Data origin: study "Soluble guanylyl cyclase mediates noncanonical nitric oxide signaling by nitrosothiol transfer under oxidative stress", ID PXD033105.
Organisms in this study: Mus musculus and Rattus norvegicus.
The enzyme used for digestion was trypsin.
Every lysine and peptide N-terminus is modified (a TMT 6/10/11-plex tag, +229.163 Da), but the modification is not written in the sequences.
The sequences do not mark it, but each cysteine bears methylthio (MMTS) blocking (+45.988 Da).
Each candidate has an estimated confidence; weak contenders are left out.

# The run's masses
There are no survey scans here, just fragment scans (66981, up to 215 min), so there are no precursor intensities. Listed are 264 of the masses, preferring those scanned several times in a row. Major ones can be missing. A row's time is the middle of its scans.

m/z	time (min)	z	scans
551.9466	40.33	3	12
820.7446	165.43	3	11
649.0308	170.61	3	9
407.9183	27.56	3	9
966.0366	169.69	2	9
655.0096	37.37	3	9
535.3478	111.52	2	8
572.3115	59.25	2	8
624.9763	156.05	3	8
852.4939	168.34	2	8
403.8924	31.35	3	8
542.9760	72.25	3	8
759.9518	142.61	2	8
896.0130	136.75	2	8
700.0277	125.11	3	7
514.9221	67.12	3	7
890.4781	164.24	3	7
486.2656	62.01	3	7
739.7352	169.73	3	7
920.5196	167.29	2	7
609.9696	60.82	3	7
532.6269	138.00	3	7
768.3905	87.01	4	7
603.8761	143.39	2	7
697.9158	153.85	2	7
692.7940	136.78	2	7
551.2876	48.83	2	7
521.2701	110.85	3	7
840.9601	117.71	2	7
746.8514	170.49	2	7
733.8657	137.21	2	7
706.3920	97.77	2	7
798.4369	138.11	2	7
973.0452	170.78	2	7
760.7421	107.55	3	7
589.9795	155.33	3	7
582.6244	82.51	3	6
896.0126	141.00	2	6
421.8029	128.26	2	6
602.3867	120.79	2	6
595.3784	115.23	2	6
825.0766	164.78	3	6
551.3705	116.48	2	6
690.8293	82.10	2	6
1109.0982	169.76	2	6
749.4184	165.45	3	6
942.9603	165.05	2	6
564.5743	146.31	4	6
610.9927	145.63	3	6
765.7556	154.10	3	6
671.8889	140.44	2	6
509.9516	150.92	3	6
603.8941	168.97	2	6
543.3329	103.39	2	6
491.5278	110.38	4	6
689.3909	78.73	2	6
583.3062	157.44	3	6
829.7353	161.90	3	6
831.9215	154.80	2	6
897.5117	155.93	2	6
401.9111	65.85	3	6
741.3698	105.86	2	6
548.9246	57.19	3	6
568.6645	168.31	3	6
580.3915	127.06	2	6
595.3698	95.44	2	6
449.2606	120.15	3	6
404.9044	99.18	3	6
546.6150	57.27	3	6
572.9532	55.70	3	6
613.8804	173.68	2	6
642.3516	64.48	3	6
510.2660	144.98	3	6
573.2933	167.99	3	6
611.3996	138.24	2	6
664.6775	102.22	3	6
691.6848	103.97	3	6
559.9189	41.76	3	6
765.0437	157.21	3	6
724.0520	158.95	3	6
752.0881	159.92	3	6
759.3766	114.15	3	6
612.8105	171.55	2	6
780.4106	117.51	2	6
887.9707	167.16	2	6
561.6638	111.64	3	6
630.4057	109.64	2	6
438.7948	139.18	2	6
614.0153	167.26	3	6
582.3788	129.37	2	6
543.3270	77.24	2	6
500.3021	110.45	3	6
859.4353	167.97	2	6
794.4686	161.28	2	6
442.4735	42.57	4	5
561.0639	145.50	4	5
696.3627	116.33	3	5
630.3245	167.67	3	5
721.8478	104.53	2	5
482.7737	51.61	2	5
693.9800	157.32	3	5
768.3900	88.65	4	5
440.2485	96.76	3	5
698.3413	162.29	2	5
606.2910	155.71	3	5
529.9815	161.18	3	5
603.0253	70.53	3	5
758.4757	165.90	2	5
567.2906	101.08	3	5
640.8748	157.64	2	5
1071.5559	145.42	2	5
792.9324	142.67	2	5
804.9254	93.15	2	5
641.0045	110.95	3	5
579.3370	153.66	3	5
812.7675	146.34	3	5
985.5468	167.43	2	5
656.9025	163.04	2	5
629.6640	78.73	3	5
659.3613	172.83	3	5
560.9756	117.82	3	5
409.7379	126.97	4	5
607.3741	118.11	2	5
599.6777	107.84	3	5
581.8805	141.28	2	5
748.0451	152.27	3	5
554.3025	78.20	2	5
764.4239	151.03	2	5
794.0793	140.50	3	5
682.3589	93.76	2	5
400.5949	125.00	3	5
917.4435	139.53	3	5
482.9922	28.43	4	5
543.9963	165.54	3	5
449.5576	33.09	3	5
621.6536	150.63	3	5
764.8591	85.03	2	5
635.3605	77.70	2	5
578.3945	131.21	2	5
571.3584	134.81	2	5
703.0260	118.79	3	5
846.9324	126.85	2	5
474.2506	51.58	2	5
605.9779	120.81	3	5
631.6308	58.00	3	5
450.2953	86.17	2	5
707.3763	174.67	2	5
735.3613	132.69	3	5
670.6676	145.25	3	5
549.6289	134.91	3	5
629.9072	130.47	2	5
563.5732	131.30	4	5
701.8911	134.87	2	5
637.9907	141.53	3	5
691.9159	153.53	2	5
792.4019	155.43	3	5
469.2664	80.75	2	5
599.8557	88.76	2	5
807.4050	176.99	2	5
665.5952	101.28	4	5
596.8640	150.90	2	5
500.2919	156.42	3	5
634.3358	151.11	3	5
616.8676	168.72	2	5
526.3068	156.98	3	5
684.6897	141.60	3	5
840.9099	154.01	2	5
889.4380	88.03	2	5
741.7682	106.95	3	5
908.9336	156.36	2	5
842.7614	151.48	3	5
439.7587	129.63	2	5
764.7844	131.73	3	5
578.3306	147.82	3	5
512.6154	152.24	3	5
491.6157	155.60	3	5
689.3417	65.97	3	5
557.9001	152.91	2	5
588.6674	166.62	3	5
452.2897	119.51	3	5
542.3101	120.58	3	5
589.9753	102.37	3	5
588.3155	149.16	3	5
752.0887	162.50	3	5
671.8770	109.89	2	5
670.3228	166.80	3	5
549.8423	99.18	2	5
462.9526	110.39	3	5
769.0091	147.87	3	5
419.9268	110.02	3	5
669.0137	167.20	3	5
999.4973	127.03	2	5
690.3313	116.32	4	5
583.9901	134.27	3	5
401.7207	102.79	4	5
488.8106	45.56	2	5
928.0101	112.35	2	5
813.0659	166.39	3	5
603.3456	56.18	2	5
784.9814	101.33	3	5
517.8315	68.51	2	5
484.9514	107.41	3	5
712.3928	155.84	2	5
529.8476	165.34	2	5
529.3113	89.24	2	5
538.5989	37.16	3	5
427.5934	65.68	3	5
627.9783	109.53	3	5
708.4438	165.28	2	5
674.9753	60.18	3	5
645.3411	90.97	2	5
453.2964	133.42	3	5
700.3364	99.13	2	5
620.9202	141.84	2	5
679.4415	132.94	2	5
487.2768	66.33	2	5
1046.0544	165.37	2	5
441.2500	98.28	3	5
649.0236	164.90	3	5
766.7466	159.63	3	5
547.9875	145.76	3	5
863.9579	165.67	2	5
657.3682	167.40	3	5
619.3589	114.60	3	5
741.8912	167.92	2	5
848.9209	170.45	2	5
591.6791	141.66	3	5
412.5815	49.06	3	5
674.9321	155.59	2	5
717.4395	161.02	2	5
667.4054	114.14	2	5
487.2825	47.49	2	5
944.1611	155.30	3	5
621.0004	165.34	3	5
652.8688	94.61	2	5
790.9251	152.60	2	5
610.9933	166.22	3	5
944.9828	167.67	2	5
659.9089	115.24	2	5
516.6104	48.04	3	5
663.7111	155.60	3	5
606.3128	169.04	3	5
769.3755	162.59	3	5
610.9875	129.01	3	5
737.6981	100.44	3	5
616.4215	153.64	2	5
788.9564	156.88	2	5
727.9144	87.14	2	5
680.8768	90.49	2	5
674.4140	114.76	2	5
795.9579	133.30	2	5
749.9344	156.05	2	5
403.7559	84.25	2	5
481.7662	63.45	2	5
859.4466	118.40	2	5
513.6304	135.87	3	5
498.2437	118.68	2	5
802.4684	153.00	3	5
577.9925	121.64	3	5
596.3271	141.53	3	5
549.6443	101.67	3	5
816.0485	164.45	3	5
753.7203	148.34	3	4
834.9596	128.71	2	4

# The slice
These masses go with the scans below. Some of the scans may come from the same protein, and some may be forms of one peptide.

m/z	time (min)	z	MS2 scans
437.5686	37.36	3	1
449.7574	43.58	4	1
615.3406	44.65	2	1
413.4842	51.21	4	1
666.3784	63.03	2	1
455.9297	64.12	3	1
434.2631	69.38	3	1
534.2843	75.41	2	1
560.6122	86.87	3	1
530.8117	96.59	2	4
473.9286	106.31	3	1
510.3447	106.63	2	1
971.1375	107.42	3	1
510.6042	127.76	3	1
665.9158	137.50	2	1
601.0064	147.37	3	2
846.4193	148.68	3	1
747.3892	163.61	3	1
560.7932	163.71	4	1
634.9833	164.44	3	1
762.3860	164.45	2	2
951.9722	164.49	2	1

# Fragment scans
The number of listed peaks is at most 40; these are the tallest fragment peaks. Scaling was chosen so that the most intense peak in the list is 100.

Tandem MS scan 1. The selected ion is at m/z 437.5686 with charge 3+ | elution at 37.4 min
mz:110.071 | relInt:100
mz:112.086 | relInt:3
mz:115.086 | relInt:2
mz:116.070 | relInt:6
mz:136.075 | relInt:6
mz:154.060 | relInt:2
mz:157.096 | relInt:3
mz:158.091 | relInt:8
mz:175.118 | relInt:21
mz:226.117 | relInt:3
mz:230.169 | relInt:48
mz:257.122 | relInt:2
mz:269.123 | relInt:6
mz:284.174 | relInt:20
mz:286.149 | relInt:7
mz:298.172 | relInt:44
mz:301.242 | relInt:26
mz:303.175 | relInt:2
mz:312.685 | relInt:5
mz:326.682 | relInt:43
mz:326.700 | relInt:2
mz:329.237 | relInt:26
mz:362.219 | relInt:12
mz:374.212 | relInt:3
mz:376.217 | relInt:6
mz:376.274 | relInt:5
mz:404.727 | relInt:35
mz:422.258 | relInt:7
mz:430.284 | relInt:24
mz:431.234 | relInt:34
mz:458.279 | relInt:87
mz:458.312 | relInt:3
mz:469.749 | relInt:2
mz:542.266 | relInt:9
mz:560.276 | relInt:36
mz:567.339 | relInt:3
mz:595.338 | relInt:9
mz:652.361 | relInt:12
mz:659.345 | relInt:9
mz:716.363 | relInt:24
Interpreted peaks:
* 175.12 = y_1 +R
* 303.18 = y_2 +Q
* 374.21 = y_3 +A
* 431.23 = y_4 +G
* 560.28 = y_5 +E
* 659.35 = y_6 +V
* 716.36 = y_7 +G
* 329.24 = b_1 +V
* 458.28 = b_2 +E
* 595.34 = b_3 +H
* 298.17 = b_3++
* 652.36 = b_4 +G
* 326.68 = b_4++
* 376.22 = b_5++ +V
* 158.09 = y_1-NH3
* 286.15 = y_2-NH3
* 542.27 = y_5-H2O
* 301.24 = a_1
* 430.28 = a_2
* 567.34 = a_3
* 157.10 = internal GV
* 257.12 = internal GAQ
* 110.07 = immonium H
* 112.09 = immonium R-NH3
* 230.17 = tag ion
Candidates, best first:
* VEHGVEGAQR [99%]

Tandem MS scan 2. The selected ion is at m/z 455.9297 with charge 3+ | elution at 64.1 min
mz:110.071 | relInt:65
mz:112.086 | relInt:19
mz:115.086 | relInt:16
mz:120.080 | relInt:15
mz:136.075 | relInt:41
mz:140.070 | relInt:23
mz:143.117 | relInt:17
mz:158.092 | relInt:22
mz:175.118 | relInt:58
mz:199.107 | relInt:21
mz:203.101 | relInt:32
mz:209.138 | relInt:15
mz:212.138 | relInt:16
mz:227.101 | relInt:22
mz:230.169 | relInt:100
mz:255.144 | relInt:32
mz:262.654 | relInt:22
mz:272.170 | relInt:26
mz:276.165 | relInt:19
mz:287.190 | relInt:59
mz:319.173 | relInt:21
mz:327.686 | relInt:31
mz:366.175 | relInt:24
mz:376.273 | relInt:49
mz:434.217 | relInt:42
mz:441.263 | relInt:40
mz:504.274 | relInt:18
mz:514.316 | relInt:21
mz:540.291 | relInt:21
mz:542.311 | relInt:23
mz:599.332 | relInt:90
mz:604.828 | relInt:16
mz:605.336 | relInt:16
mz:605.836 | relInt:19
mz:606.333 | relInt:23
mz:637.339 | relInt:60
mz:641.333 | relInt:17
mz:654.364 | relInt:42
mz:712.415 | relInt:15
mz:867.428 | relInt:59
Interpreted peaks:
* 175.12 = y_1 +R
* 272.17 = y_2 +P
* 654.36 = y_5 +PER
* 327.69 = y_5++
* 287.19 = b_1 +G
* 441.26 = b_3 +PG
* 542.31 = b_4 +T
* 599.33 = b_5 +G
* 712.42 = b_6 +L
* 158.09 = y_1-NH3
* 255.14 = y_2-NH3
* 637.34 = y_5-NH3
* 319.17 = y_5-NH3++
* 514.32 = a_4
* 199.11 = internal PE-CO
* 227.10 = internal PE
* 112.09 = immonium R-NH3
* 230.17 = tag ion
Candidates, best first:
* GPGTGLPERPR [99%]

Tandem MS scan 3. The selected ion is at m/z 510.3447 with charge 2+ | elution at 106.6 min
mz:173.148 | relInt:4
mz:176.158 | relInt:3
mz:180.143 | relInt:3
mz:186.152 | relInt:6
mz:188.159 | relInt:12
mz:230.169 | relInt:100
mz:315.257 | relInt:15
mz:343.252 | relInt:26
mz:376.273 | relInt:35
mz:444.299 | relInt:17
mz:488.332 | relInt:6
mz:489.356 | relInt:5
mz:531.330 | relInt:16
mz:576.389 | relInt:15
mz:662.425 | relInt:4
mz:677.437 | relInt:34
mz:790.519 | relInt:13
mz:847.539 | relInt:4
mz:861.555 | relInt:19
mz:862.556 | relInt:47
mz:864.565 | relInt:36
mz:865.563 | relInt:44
Interpreted peaks: no assignments
Candidates, best first: unassigned

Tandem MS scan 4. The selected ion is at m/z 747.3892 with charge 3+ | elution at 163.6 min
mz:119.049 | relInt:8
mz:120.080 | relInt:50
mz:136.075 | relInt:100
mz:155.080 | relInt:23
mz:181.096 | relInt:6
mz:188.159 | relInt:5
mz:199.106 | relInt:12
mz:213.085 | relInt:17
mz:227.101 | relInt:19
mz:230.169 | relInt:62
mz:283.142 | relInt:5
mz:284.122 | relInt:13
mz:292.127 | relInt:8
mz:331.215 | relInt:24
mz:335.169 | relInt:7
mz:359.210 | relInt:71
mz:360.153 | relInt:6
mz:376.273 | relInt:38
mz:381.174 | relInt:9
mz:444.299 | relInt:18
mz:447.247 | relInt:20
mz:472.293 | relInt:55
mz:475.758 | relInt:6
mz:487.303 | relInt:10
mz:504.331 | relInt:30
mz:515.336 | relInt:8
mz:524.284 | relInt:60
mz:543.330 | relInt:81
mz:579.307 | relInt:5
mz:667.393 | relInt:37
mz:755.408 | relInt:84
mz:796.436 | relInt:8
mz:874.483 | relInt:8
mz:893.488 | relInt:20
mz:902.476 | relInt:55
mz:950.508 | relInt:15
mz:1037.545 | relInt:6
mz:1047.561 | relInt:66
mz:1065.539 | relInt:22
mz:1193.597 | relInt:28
Interpreted peaks:
* 376.27 = y_1 +K
* 504.33 = y_2 +Q
* 667.39 = y_3 +Y
* 796.44 = y_4 +E
* 893.49 = y_5 +P
* 447.25 = y_5++
* 950.51 = y_6 +G
* 475.76 = y_6++
* 1047.56 = y_7 +P
* 524.28 = y_7++
* 359.21 = b_1 +E
* 472.29 = b_2 +L
* 543.33 = b_3 +A
* 755.41 = b_5 +PD
* 902.48 = b_6 +F
* 1065.54 = b_7 +Y
* 1193.60 = b_8 +Q
* 487.30 = y_2-NH3
* 579.31 = y_8-H2O++
* 331.22 = a_1
* 444.30 = a_2
* 515.34 = a_3
* 874.48 = a_6
* 1037.55 = a_7
* 155.08 = internal PG
* 199.11 = internal PE-CO
* 213.09 = internal PD
* 227.10 = internal PE
* 284.12 = internal APD
* 292.13 = internal YQ
* 360.15 = internal PDF
* 381.17 = internal PGPE
* 120.08 = immonium F
* 136.08 = immonium Y
* 230.17 = tag ion
Candidates, best first:
* ELAPDFYQPGPEYQK [99%]

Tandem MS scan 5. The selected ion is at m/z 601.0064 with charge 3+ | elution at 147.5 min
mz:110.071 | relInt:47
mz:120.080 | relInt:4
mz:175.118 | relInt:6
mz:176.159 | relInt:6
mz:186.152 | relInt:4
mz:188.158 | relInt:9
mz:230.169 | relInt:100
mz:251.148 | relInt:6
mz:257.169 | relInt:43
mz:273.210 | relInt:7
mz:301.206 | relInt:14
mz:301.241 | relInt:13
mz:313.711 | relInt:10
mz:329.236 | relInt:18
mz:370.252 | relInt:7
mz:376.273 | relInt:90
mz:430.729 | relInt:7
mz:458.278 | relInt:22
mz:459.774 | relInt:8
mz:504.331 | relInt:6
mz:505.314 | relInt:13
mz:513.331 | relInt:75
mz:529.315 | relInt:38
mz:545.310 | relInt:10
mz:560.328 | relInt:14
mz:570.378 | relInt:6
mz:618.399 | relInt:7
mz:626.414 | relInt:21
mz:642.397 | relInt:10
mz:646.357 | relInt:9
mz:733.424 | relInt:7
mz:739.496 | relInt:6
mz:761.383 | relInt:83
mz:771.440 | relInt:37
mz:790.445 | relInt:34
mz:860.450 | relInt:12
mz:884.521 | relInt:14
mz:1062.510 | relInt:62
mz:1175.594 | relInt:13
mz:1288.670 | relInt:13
Interpreted peaks:
* 376.27 = y_1 +K
* 513.33 = y_2 +H
* 257.17 = y_2++
* 626.41 = y_3 +L
* 313.71 = y_3++
* 739.50 = y_4 +L
* 370.25 = y_4++
* 329.24 = b_1 +V
* 458.28 = b_2 +E
* 545.31 = b_3 +S
* 646.36 = b_4 +T
* 761.38 = b_5 +D
* 860.45 = b_6 +V
* 1062.51 = b_8 +SD
* 1175.59 = b_9 +L
* 1288.67 = b_10 +L
* 301.24 = a_1
* 251.15 = internal LH
* 110.07 = immonium H
* 230.17 = tag ion
Candidates, best first:
* VESTDVSDLLHK [99%]

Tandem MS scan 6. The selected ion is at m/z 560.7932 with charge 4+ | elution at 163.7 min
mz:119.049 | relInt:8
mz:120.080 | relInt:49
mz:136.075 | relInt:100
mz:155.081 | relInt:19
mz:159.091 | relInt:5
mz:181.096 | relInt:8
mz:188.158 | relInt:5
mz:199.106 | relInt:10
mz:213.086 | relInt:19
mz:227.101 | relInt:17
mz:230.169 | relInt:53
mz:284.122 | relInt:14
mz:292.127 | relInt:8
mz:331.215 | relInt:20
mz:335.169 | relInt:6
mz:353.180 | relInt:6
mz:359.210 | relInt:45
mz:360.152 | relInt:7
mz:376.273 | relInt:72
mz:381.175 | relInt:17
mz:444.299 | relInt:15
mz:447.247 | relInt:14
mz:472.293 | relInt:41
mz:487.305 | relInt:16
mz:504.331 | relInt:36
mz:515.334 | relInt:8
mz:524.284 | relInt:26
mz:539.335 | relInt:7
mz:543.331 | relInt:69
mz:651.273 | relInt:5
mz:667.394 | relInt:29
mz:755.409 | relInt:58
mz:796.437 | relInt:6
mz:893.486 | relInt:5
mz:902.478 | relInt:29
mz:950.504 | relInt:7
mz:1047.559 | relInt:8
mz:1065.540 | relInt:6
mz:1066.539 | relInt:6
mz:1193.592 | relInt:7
Same neutral mass as scan 4, in a different charge state and at about the same time. Recurring here: that scan's y_2, y_3, y_4, y_5, y_5++, y_6, y_7 and y_7++.
Interpreted peaks:
* 376.27 = y_1 +K
* 504.33 = y_2 +Q
* 667.39 = y_3 +Y
* 796.44 = y_4 +E
* 893.49 = y_5 +P
* 447.25 = y_5++
* 950.50 = y_6 +G
* 1047.56 = y_7 +P
* 524.28 = y_7++
* 359.21 = b_1 +E
* 472.29 = b_2 +L
* 543.33 = b_3 +A
* 755.41 = b_5 +PD
* 902.48 = b_6 +F
* 1065.54 = b_7 +Y
* 1193.59 = b_8 +Q
* 487.31 = y_2-NH3
* 331.22 = a_1
* 444.30 = a_2
* 515.33 = a_3
* 155.08 = internal PG
* 199.11 = internal PE-CO
* 213.09 = internal PD
* 227.10 = internal PE
* 284.12 = internal APD
* 292.13 = internal YQ
* 360.15 = internal PDF
* 381.18 = internal PGPE
* 651.27 = internal PDFYQ
* 120.08 = immonium F
* 136.08 = immonium Y
* 230.17 = tag ion
* 1066.54 = b_7 M+1
Candidates, best first:
* ELAPDFYQPGPEYQK [99%]

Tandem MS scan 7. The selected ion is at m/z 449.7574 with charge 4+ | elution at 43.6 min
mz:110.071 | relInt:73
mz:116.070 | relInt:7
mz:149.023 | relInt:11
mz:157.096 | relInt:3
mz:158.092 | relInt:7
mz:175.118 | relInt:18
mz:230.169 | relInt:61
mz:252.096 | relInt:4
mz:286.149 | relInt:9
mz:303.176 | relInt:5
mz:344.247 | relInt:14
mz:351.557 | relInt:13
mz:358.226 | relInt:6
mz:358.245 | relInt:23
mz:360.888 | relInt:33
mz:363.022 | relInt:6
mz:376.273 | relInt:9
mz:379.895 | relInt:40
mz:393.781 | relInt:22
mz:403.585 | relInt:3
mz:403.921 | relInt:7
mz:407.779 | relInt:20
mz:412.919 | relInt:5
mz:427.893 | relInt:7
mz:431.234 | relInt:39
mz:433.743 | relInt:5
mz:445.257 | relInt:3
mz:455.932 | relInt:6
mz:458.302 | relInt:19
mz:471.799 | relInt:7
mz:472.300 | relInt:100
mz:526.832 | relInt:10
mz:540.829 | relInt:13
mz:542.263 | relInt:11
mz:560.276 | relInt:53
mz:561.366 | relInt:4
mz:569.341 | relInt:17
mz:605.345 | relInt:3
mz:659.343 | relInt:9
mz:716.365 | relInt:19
Compared with scan 1, the neutral mass is about 485.32 Da heavier. Shared peaks include that scan's y_1, y_2, y_4, y_5, y_6 and y_7. Moved by the same mass, divided by the ion's charge: that scan's b_3++ to 540.83 (b_5++ here), b_4++ to 569.34 (b_6++ here).
Interpreted peaks:
* 175.12 = y_1 +R
* 303.18 = y_2 +Q
* 431.23 = y_4 +GA
* 560.28 = y_5 +E
* 659.34 = y_6 +V
* 716.37 = y_7 +G
* 358.23 = b_1 +Q
* 358.25 = b_2++ +K
* 407.78 = b_3++ +V
* 472.30 = b_4++ +E
* 540.83 = b_5++ +H
* 360.89 = b_5+++
* 569.34 = b_6++ +G
* 379.90 = b_6+++
* 412.92 = b_7+++ +V
* 455.93 = b_8+++ +E
* 158.09 = y_1-NH3
* 286.15 = y_2-NH3
* 542.26 = y_5-H2O
* 445.26 = prec-H2O++++
* 157.10 = internal GV
* 110.07 = immonium H
* 230.17 = tag ion
Candidates, best first:
* QKVEHGVEGAQR [99%]

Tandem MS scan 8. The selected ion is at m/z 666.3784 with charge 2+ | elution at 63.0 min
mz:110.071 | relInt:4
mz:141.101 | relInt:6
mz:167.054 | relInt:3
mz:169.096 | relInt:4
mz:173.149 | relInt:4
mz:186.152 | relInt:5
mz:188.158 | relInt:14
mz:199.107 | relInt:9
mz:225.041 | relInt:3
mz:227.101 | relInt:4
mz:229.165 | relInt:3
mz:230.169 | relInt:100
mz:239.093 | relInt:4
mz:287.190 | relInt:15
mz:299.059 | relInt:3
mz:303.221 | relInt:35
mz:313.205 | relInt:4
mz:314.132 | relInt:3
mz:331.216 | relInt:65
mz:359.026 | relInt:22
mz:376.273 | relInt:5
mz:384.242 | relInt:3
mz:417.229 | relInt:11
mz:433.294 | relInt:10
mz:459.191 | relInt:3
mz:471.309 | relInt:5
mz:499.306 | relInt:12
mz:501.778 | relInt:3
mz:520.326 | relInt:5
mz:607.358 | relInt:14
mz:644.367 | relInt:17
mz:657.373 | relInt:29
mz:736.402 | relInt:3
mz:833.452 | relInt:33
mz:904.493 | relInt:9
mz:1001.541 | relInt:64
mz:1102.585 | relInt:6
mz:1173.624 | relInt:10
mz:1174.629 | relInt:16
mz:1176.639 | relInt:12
Interpreted peaks:
* 376.27 = y_1 +K
* 433.29 = y_2 +G
* 520.33 = y_3 +S
* 607.36 = y_4 +S
* 736.40 = y_5 +E
* 833.45 = y_6 +P
* 417.23 = y_6++
* 904.49 = y_7 +A
* 1001.54 = y_8 +P
* 331.22 = b_1 +T
* 499.31 = b_3 +PA
* 303.22 = a_1
* 471.31 = a_3
* 657.37 = prec-H2O++
* 141.10 = internal PA-CO
* 169.10 = internal PA
* 199.11 = internal PE-CO
* 227.10 = internal PE
* 314.13 = internal PES
* 230.17 = tag ion
Candidates, best first:
* TPAPESSGK [99%]

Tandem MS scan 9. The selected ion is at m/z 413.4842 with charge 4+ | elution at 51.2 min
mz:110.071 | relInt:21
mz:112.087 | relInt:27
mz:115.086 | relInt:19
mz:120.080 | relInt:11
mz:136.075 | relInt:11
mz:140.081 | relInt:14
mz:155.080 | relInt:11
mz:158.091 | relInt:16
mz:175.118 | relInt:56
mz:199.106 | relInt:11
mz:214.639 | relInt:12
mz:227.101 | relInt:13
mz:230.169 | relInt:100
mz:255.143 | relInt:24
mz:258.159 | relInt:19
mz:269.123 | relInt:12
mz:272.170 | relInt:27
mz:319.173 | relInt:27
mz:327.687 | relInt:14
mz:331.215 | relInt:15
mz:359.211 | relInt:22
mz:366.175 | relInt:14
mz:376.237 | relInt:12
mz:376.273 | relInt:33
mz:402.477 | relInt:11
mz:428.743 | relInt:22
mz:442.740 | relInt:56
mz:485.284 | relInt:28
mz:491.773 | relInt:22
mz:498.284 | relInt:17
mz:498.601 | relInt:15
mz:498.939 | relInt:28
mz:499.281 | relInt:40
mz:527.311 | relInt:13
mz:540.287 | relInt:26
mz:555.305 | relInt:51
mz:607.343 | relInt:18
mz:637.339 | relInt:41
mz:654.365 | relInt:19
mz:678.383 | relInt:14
Relative to scan 2, the neutral mass is about 285.14 Da heavier. Recurring here: scan 2's y_1, y_2, y_5 and y_5++.
Interpreted peaks:
* 175.12 = y_1 +R
* 272.17 = y_2 +P
* 214.64 = y_3++ +R
* 654.37 = y_5 +PE
* 327.69 = y_5++
* 491.77 = y_9++
* 359.21 = b_1 +E
* 258.16 = b_2++ +R
* 442.74 = b_7++
* 499.28 = b_8++ +L
* 158.09 = y_1-NH3
* 255.14 = y_2-NH3
* 540.29 = y_4-NH3
* 637.34 = y_5-NH3
* 319.17 = y_5-NH3++
* 498.28 = b_2-NH3
* 555.31 = b_3-NH3
* 331.22 = a_1
* 155.08 = internal GP
* 199.11 = internal PE-CO
* 227.10 = internal PE
* 112.09 = immonium R-NH3
* 230.17 = tag ion
Candidates, best first:
* ERGPGTGLPERPR [99%]

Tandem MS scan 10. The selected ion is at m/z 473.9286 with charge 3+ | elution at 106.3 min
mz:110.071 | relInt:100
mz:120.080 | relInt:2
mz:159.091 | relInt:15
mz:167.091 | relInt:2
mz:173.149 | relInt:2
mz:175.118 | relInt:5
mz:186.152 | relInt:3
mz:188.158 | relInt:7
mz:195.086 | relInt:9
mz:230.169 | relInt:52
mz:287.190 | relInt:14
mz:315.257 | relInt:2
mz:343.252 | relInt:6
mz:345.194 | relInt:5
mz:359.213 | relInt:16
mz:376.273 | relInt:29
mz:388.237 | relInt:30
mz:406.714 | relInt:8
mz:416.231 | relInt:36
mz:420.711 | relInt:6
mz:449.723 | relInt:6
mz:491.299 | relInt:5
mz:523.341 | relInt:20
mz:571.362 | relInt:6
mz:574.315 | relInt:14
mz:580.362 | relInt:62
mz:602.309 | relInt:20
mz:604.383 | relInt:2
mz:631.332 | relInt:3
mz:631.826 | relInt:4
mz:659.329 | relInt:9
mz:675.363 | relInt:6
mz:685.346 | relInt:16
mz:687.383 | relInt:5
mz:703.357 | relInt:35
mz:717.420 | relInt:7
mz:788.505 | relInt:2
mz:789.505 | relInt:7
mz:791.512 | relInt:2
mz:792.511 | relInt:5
Interpreted peaks:
* 376.27 = y_1 +K
* 523.34 = y_2 +F
* 580.36 = y_3 +G
* 717.42 = y_4 +H
* 359.21 = y_4++
* 287.19 = b_1 +G
* 416.23 = b_2 +E
* 602.31 = b_3 +W
* 703.36 = b_4 +T
* 420.71 = b_5++ +H
* 685.35 = b_4-H2O
* 388.24 = a_2
* 574.32 = a_3
* 675.36 = a_4
* 167.09 = internal HG-CO
* 195.09 = internal HG
* 110.07 = immonium H
* 120.08 = immonium F
* 159.09 = immonium W
* 230.17 = tag ion
Candidates, best first:
* GEWTHGFK [99%]

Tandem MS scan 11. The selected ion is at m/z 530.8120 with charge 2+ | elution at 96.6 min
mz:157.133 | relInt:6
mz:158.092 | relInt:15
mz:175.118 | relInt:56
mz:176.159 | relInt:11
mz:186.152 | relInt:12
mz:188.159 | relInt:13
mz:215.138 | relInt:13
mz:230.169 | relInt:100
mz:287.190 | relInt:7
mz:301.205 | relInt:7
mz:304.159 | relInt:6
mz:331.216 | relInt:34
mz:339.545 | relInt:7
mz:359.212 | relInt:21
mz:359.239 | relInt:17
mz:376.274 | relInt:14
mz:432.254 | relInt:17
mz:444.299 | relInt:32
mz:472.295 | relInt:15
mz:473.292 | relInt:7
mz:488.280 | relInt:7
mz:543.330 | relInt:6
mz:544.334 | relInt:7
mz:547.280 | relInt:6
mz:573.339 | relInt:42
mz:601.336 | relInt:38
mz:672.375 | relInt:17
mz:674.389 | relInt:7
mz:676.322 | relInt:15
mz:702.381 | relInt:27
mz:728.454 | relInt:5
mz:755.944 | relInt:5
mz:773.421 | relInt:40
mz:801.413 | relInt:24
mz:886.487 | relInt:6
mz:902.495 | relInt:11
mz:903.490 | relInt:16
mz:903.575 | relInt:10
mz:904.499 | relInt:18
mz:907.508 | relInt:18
Interpreted peaks:
* 175.12 = y_1 +R
* 359.24 = y_3 +AI
* 488.28 = y_4 +E
* 331.22 = b_1 +T
* 444.30 = b_2 +L
* 573.34 = b_3 +E
* 702.38 = b_4 +E
* 773.42 = b_5 +A
* 158.09 = y_1-NH3
* 674.39 = a_4
* 230.17 = tag ion
Candidates, best first:
* TLEEAIR [80%]
* anything else [20%]

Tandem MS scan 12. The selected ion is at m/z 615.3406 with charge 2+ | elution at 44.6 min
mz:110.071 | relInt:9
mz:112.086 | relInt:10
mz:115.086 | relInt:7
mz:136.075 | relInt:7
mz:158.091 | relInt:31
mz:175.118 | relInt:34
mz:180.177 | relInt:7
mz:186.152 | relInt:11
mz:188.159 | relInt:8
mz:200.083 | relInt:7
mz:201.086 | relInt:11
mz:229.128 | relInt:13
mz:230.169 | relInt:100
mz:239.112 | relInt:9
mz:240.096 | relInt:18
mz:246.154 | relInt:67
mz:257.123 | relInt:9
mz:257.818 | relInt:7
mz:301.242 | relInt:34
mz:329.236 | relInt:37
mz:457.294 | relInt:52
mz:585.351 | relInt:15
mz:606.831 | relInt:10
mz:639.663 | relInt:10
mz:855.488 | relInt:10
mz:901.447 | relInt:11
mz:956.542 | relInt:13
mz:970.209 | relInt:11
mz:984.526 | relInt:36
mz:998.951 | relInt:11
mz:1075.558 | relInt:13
Interpreted peaks:
* 175.12 = y_1 +R
* 246.15 = y_2 +A
* 901.45 = y_8
* 329.24 = b_1 +V
* 457.29 = b_2 +Q
* 585.35 = b_3 +Q
* 855.49 = b_6 +QAA
* 984.53 = b_7 +E
* 158.09 = y_1-NH3
* 229.13 = y_2-NH3
* 301.24 = a_1
* 606.83 = prec-NH3++
* 201.09 = internal AE
* 257.12 = internal QQ
* 112.09 = immonium R-NH3
* 230.17 = tag ion
Candidates, best first:
* VQQQAAEAR [99%]

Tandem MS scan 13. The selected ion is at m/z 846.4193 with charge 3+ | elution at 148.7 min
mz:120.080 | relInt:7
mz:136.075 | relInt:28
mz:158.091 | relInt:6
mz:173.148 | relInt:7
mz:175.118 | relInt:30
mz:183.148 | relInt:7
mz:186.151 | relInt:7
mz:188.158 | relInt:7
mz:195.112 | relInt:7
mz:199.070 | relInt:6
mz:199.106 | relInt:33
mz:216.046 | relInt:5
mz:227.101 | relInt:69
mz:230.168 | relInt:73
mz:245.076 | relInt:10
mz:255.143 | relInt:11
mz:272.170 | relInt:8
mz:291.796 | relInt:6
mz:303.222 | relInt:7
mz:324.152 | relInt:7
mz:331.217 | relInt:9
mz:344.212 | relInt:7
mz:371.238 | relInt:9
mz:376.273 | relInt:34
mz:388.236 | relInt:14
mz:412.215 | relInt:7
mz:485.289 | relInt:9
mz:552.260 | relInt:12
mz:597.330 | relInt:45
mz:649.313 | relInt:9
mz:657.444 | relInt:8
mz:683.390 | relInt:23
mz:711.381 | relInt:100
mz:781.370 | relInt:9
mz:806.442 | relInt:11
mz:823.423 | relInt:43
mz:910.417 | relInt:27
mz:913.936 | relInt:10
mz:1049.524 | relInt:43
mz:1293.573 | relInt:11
Interpreted peaks:
* 175.12 = y_1 +R
* 272.17 = y_2 +P
* 371.24 = y_3 +V
* 597.33 = y_5 +PE
* 823.42 = y_7 +PE
* 412.22 = y_7++
* 1049.52 = y_9 +PE
* 1293.57 = y_11 +DE
* 913.94 = y_16++
* 331.22 = b_1 +T
* 388.24 = b_2 +G
* 485.29 = b_3 +P
* 711.38 = b_5 +PE
* 158.09 = y_1-NH3
* 255.14 = y_2-NH3
* 303.22 = a_1
* 683.39 = a_5
* 195.11 = internal PP
* 199.11 = internal PE-CO
* 227.10 = internal PE
* 245.08 = internal ED
* 324.15 = internal PPE
* 552.26 = internal PPLED
* 649.31 = internal PPPLED
* 230.17 = tag ion
Candidates, best first:
* TGPPEPPPLEDEPEPEPEVPR [99%]

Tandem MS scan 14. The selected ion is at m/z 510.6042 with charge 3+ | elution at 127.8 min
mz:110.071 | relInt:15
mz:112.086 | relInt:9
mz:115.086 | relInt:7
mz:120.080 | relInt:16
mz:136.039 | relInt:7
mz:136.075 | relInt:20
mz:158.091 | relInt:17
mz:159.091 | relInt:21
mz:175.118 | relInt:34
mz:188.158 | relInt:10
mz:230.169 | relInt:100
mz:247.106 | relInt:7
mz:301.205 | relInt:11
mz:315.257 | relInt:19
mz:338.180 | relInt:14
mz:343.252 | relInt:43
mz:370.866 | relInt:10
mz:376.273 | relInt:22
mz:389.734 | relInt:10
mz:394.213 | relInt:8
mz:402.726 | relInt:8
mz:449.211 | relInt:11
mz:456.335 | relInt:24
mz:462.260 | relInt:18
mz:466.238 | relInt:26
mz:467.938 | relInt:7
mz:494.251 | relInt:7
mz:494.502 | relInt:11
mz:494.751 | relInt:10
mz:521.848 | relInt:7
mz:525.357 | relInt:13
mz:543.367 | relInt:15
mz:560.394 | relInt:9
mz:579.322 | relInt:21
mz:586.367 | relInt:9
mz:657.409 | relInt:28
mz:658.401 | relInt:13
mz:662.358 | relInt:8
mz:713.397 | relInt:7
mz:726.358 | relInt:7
Interpreted peaks:
* 175.12 = y_1 +R
* 338.18 = y_2 +Y
* 466.24 = y_3 +Q
* 579.32 = y_4 +L
* 726.36 = y_5 +M(+15.99)
* 343.25 = b_1 +L
* 456.34 = b_2 +L
* 543.37 = b_3 +S
* 657.41 = b_4 +N
* 158.09 = y_1-NH3
* 449.21 = y_3-NH3
* 662.36 = y_5-CH4SO
* 525.36 = b_3-H2O
* 315.26 = a_1
* 112.09 = immonium R-NH3
* 136.08 = immonium Y
* 230.17 = tag ion
Candidates, best first:
* LLSNM(+15.99)M(+15.99)LQYR [99%]

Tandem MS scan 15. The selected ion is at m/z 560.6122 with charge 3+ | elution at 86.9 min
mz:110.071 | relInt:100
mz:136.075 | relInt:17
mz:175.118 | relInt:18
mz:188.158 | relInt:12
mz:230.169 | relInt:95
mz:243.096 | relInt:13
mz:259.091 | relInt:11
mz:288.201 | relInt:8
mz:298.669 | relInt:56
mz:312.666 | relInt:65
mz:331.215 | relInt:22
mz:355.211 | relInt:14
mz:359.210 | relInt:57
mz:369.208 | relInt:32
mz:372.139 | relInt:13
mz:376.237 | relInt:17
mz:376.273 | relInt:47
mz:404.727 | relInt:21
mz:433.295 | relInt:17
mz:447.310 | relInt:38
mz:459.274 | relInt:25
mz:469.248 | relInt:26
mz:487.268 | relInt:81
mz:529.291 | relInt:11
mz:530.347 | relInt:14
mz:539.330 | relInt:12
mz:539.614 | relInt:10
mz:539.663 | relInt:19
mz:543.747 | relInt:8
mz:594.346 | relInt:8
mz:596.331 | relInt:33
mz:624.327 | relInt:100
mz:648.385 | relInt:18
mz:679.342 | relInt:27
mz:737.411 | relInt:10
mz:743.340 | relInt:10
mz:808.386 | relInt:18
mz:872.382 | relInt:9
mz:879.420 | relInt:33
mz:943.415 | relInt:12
Interpreted peaks:
* 376.27 = y_1 +K
* 447.31 = y_2 +A
* 594.35 = y_3 +M(+15.99)
* 743.34 = y_4 +C
* 872.38 = y_5 +E
* 943.42 = y_6 +A
* 359.21 = b_1 +E
* 487.27 = b_2 +Q
* 624.33 = b_3 +H
* 312.67 = b_3++
* 737.41 = b_4 +I
* 369.21 = b_4++
* 404.73 = b_5++ +A
* 469.25 = b_6++ +E
* 543.75 = b_7++ +C
* 530.35 = y_3-CH4SO
* 679.34 = y_4-CH4SO
* 808.39 = y_5-CH4SO
* 879.42 = y_6-CH4SO
* 331.22 = a_1
* 459.27 = a_2
* 596.33 = a_3
* 110.07 = immonium H
* 230.17 = tag ion
Candidates, best first:
* EQHIAECM(+15.99)AK [99%]

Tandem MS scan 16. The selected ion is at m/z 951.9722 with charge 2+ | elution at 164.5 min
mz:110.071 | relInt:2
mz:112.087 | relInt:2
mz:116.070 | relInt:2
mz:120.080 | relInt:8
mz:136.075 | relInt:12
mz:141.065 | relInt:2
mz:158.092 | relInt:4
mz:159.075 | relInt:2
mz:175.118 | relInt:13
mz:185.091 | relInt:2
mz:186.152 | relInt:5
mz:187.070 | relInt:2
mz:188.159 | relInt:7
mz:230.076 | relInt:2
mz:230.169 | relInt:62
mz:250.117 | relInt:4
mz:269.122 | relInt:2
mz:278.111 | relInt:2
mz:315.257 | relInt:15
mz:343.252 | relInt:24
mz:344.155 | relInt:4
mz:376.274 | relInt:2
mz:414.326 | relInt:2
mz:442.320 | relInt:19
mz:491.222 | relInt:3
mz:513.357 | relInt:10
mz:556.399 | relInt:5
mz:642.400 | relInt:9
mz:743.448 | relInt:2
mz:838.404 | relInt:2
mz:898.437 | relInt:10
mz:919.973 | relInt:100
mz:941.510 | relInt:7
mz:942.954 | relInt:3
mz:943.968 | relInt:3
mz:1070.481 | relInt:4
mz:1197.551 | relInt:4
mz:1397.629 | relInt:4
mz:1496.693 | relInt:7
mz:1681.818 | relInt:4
Interpreted peaks:
* 175.12 = y_1 +R
* 898.44 = y_7
* 343.25 = b_1 +I
* 442.32 = b_2 +V
* 513.36 = b_3 +A
* 642.40 = b_4 +E
* 743.45 = b_5 +T
* 158.09 = y_1-NH3
* 344.16 = y_3-NH3
* 491.22 = y_4-NH3
* 1197.55 = y_10-CH4SO
* 1397.63 = y_12-CH4SO
* 1496.69 = y_13-CH4SO
* 941.51 = b_7-CH4SO
* 315.26 = a_1
* 414.33 = a_2
* 919.97 = prec-CH4SO++
* 112.09 = immonium R-NH3
* 120.08 = immonium F
* 136.08 = immonium Y
* 230.17 = tag ion
Candidates, best first:
* IVAETM(+15.99)DNYLFGER [99%]

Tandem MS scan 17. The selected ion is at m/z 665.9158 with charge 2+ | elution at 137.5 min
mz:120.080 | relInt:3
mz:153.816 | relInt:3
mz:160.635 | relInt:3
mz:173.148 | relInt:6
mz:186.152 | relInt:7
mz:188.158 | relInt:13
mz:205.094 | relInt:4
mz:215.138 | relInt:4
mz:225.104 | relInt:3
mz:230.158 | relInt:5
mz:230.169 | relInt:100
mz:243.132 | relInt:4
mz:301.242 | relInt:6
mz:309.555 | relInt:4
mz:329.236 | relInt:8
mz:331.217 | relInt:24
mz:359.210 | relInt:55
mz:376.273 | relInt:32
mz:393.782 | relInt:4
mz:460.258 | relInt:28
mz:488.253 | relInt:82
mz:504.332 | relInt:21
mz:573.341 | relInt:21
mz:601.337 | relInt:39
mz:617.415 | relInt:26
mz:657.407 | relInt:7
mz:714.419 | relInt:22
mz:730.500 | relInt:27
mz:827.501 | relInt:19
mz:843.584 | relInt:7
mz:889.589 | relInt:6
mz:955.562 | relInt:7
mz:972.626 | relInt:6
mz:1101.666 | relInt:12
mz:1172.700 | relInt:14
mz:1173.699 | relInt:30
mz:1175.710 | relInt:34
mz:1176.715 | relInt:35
Interpreted peaks:
* 376.27 = y_1 +K
* 504.33 = y_2 +Q
* 617.42 = y_3 +I
* 730.50 = y_4 +I
* 843.58 = y_5 +I
* 972.63 = y_6 +E
* 359.21 = b_1 +E
* 488.25 = b_2 +E
* 601.34 = b_3 +I
* 714.42 = b_4 +I
* 827.50 = b_5 +I
* 955.56 = b_6 +Q
* 331.22 = a_1
* 460.26 = a_2
* 573.34 = a_3
* 657.41 = prec-NH3++
* 215.14 = internal EI-CO
* 243.13 = internal EI
* 230.17 = tag ion
Candidates, best first:
* EEIIIQK [50%]
* EELIIQK [50%]
Leucine and isoleucine cannot be told apart here.

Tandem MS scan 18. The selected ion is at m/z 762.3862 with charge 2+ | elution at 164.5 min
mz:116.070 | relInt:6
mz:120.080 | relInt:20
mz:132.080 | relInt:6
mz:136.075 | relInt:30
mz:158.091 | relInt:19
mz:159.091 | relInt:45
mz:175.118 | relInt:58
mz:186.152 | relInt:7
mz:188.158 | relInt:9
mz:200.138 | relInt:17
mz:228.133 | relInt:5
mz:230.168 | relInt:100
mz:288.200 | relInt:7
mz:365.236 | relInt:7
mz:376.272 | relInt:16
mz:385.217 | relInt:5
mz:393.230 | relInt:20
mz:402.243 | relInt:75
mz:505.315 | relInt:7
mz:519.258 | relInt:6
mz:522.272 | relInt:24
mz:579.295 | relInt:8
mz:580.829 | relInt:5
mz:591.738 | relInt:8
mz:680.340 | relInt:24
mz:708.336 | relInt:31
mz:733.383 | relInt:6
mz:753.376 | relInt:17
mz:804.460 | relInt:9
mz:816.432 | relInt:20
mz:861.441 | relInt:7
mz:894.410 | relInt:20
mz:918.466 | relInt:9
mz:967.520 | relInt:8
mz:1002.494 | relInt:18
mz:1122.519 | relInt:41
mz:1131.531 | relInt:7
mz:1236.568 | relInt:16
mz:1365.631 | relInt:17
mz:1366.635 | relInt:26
Interpreted peaks:
* 175.12 = y_1 +R
* 288.20 = y_2 +L
* 402.24 = y_3 +N
* 816.43 = y_6 +WLD
* 1002.49 = y_8 +GE
* 1131.53 = y_9 +E
* 393.23 = b_1 +Y
* 522.27 = b_2 +E
* 579.30 = b_3 +G
* 708.34 = b_4 +E
* 894.41 = b_5 +W
* 1122.52 = b_7 +LD
* 1236.57 = b_8 +N
* 158.09 = y_1-NH3
* 385.22 = y_3-NH3
* 365.24 = a_1
* 680.34 = a_4
* 753.38 = prec-H2O++
* 200.14 = internal NL-CO
* 228.13 = internal NL
* 136.08 = immonium Y
* 159.09 = immonium W
* 230.17 = tag ion
Candidates, best first:
* YEGEWLDNLR [99%]

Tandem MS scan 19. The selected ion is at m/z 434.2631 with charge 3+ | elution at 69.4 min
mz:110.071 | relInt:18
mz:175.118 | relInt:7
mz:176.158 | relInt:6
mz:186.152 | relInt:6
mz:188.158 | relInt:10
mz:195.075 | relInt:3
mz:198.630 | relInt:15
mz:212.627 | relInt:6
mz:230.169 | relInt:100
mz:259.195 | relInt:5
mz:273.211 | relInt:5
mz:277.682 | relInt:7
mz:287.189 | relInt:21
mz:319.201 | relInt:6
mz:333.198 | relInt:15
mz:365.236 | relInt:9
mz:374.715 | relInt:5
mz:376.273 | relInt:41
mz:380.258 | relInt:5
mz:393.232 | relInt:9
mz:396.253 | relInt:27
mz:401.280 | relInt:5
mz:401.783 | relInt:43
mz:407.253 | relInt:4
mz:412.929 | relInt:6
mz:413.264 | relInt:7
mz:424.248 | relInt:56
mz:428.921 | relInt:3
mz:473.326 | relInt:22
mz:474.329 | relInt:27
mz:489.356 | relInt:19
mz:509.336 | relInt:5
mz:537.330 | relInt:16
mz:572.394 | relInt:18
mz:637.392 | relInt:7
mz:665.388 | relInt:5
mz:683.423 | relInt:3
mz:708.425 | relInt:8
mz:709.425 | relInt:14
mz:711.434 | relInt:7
Interpreted peaks:
* 376.27 = y_1 +K
* 489.36 = y_2 +L
* 287.19 = b_1 +G
* 424.25 = b_2 +H
* 212.63 = b_2++
* 537.33 = b_3 +L
* 665.39 = b_4 +Q
* 333.20 = b_4++
* 572.39 = y_3-CH4SO
* 259.20 = a_1
* 396.25 = a_2
* 509.34 = a_3
* 637.39 = a_4
* 412.93 = prec-CH4SO+++
* 110.07 = immonium H
* 230.17 = tag ion
* 413.26 = prec-CH4SO+++ M+1
Candidates, best first:
* GHLQM(+15.99)LK [99%]

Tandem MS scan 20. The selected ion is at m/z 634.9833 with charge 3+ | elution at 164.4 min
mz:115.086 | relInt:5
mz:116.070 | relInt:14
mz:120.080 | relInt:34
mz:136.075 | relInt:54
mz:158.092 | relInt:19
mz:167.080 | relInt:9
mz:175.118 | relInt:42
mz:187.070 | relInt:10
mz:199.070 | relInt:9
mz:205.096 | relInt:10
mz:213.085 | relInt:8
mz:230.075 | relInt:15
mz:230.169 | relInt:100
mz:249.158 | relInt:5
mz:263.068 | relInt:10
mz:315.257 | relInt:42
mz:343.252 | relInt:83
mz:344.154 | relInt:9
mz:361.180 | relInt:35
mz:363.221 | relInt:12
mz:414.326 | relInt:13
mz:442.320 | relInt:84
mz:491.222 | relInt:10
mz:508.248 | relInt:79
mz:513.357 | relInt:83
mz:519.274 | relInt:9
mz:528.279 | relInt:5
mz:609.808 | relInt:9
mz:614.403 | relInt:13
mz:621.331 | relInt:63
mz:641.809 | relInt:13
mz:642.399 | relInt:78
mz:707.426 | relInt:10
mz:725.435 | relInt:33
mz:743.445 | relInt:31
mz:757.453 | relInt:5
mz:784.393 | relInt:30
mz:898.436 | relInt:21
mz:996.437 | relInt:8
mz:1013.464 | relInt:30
Same neutral mass as scan 16, in a different charge state and at about the same time. The peaks in common include scan 16's b_1, b_2, b_3, b_4, b_5, y_1 and y_7.
Interpreted peaks:
* 175.12 = y_1 +R
* 361.18 = y_3 +GE
* 508.25 = y_4 +F
* 621.33 = y_5 +L
* 784.39 = y_6 +Y
* 898.44 = y_7 +N
* 1013.46 = y_8 +D
* 343.25 = b_1 +I
* 442.32 = b_2 +V
* 513.36 = b_3 +A
* 642.40 = b_4 +E
* 743.45 = b_5 +T
* 158.09 = y_1-NH3
* 344.15 = y_3-NH3
* 491.22 = y_4-NH3
* 996.44 = y_8-NH3
* 725.44 = b_5-H2O
* 315.26 = a_1
* 414.33 = a_2
* 614.40 = a_4
* 187.07 = internal GE
* 205.10 = internal FG
* 230.08 = internal DN
* 263.07 = internal M(+15.99)D
* 120.08 = immonium F
* 136.08 = immonium Y
* 230.17 = tag ion
Candidates, best first:
* IVAETM(+15.99)DNYLFGER [99%]

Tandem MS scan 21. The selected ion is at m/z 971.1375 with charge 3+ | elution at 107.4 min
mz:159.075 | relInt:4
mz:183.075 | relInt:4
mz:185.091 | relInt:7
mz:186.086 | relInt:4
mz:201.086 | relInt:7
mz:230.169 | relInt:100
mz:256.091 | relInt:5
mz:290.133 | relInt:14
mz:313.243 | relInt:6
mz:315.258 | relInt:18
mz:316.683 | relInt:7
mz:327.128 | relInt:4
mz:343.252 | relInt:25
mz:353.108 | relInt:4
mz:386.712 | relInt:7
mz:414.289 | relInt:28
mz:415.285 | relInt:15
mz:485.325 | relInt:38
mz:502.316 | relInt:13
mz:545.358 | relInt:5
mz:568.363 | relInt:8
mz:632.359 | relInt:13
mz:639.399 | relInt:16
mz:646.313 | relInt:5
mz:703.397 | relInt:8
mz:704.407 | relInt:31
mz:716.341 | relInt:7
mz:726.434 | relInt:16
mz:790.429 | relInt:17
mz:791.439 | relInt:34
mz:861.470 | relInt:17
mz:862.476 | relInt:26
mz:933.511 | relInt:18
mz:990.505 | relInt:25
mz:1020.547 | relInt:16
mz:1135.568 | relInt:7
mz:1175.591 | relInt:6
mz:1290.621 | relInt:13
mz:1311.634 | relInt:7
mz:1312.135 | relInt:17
Interpreted peaks:
* 290.13 = y_3 +PSS
* 704.41 = y_5 +GK
* 791.44 = y_6 +S
* 862.48 = y_7 +A
* 933.51 = y_8 +A
* 1020.55 = y_9 +S
* 1135.57 = y_10 +D
* 343.25 = b_1 +I
* 414.29 = b_2 +A
* 485.33 = b_3 +A
* 632.36 = b_4 +M(+15.99)
* 703.40 = b_5 +A
* 790.43 = b_6 +S
* 861.47 = b_7 +A
* 990.51 = b_8 +E
* 1175.59 = b_10 +GQ
* 1290.62 = b_11 +D
* 1311.63 = b_23++
* 568.36 = b_4-CH4SO
* 639.40 = b_5-CH4SO
* 726.43 = b_6-CH4SO
* 315.26 = a_1
* 159.08 = internal AS
* 183.08 = internal AE-H2O
* 185.09 = internal PS
* 186.09 = internal GQ
* 201.09 = internal AE
* 415.29 = internal GK
* 502.32 = internal SGK
* 230.17 = tag ion
* 1312.14 = b_23++ M+1
Candidates, best first:
* IAAM(+15.99)ASAEGQDSAEAQDSAASGKPSS [99%]

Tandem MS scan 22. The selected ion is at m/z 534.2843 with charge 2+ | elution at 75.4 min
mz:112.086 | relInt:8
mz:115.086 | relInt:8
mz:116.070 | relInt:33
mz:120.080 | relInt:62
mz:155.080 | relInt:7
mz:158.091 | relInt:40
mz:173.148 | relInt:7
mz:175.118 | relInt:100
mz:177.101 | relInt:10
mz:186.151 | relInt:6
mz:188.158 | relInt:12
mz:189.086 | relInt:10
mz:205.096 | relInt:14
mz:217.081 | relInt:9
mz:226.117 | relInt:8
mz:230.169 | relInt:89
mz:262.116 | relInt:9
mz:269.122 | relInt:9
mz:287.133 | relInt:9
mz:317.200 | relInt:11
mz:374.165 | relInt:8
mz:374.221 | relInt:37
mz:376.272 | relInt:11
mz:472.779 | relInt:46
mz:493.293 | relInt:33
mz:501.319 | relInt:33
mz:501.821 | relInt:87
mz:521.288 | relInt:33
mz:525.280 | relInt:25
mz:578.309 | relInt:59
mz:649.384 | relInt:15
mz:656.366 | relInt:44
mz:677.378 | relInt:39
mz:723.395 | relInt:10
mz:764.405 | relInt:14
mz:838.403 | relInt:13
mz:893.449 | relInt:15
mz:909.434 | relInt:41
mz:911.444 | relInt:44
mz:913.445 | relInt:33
Interpreted peaks:
* 175.12 = y_1 +R
* 317.20 = b_1 +S
* 374.22 = b_2 +G
* 521.29 = b_3 +F
* 578.31 = b_4 +G
* 677.38 = b_5 +V
* 764.41 = b_6 +S
* 893.45 = b_7 +E
* 158.09 = y_1-NH3
* 287.13 = y_2-NH3
* 374.17 = y_3-NH3
* 493.29 = a_3
* 649.38 = a_5
* 525.28 = prec-H2O++
* 177.10 = internal GF-CO
* 189.09 = internal SE-CO
* 205.10 = internal GF
* 217.08 = internal SE
* 262.12 = internal GFG
* 112.09 = immonium R-NH3
* 120.08 = immonium F
* 230.17 = tag ion
Candidates, best first:
* SGFGVSER [99%]

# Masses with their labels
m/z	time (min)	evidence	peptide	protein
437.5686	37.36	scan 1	VEHGVEGAQR	Jph2
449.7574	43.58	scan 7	QKVEHGVEGAQR	Jph2
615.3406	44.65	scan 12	VQQQAAEAR	Gadd45gip1
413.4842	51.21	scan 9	ERGPGTGLPERPR	Jph2
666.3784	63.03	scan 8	TPAPESSGK	Nifk
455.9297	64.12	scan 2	GPGTGLPERPR	Jph2
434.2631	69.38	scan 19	GHLQM(+15.99)LK	Nifk
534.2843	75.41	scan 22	SGFGVSER	Jph2
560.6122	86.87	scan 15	EQHIAECM(+15.99)AK	Gadd45gip1
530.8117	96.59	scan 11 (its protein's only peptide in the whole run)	TLEEAIR (uncertain)	Anxa11 (or a close relative), if the peptide is right (rests on one peptide)
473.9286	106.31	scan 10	GEWTHGFK	Jph2 (or a close relative)
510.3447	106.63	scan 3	unknown	-
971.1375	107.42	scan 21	IAAM(+15.99)ASAEGQDSAEAQDSAASGKPSS	Gadd45gip1
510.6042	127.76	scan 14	LLSNM(+15.99)M(+15.99)LQYR	Psmb8
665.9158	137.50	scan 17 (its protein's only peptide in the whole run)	EEIIIQK (I or L uncertain)	Zc3h13 (rests on one peptide)
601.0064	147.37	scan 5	VESTDVSDLLHK	Psmb8
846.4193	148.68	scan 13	TGPPEPPPLEDEPEPEPEVPR	Jph2
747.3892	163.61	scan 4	ELAPDFYQPGPEYQK	Jph2
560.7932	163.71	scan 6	ELAPDFYQPGPEYQK	Jph2
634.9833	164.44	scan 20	IVAETM(+15.99)DNYLFGER	Nifk
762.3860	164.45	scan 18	YEGEWLDNLR	Jph2
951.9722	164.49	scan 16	IVAETM(+15.99)DNYLFGER	Nifk

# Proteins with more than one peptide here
- Scans 1, 2, 4, 6, 7, 9, 10, 13, 18 and 22: 9 peptides of Junctophilin-2 (Jph2, Q2PS20, Rattus norvegicus). These scans cover residues 84-91, 295-302, 308-317, 358-369, 415-429, 448-460 and 566-586 of its 692 residues. 1 of the peptides could also come from a close relative.
- Scans 5 and 14: 2 peptides of Proteasome subunit beta type-8 (Psmb8, P28064, Rattus norvegicus). These scans cover residues 154-163 and 259-270 of its 276 residues.
- Scans 8, 16, 19 and 20: 3 peptides of MKI67 FHA domain-interacting nucleolar phosphoprotein (Nifk, Q5RJM0, Rattus norvegicus). These scans cover residues 100-113, 153-159 and 253-261 of its 271 residues.
- Scans 12, 15 and 21: 3 peptides of Large ribosomal subunit protein mL64 (Gadd45gip1, Q5XJW2, Rattus norvegicus). These scans cover residues 105-113, 118-127 and 203-228 of its 228 residues.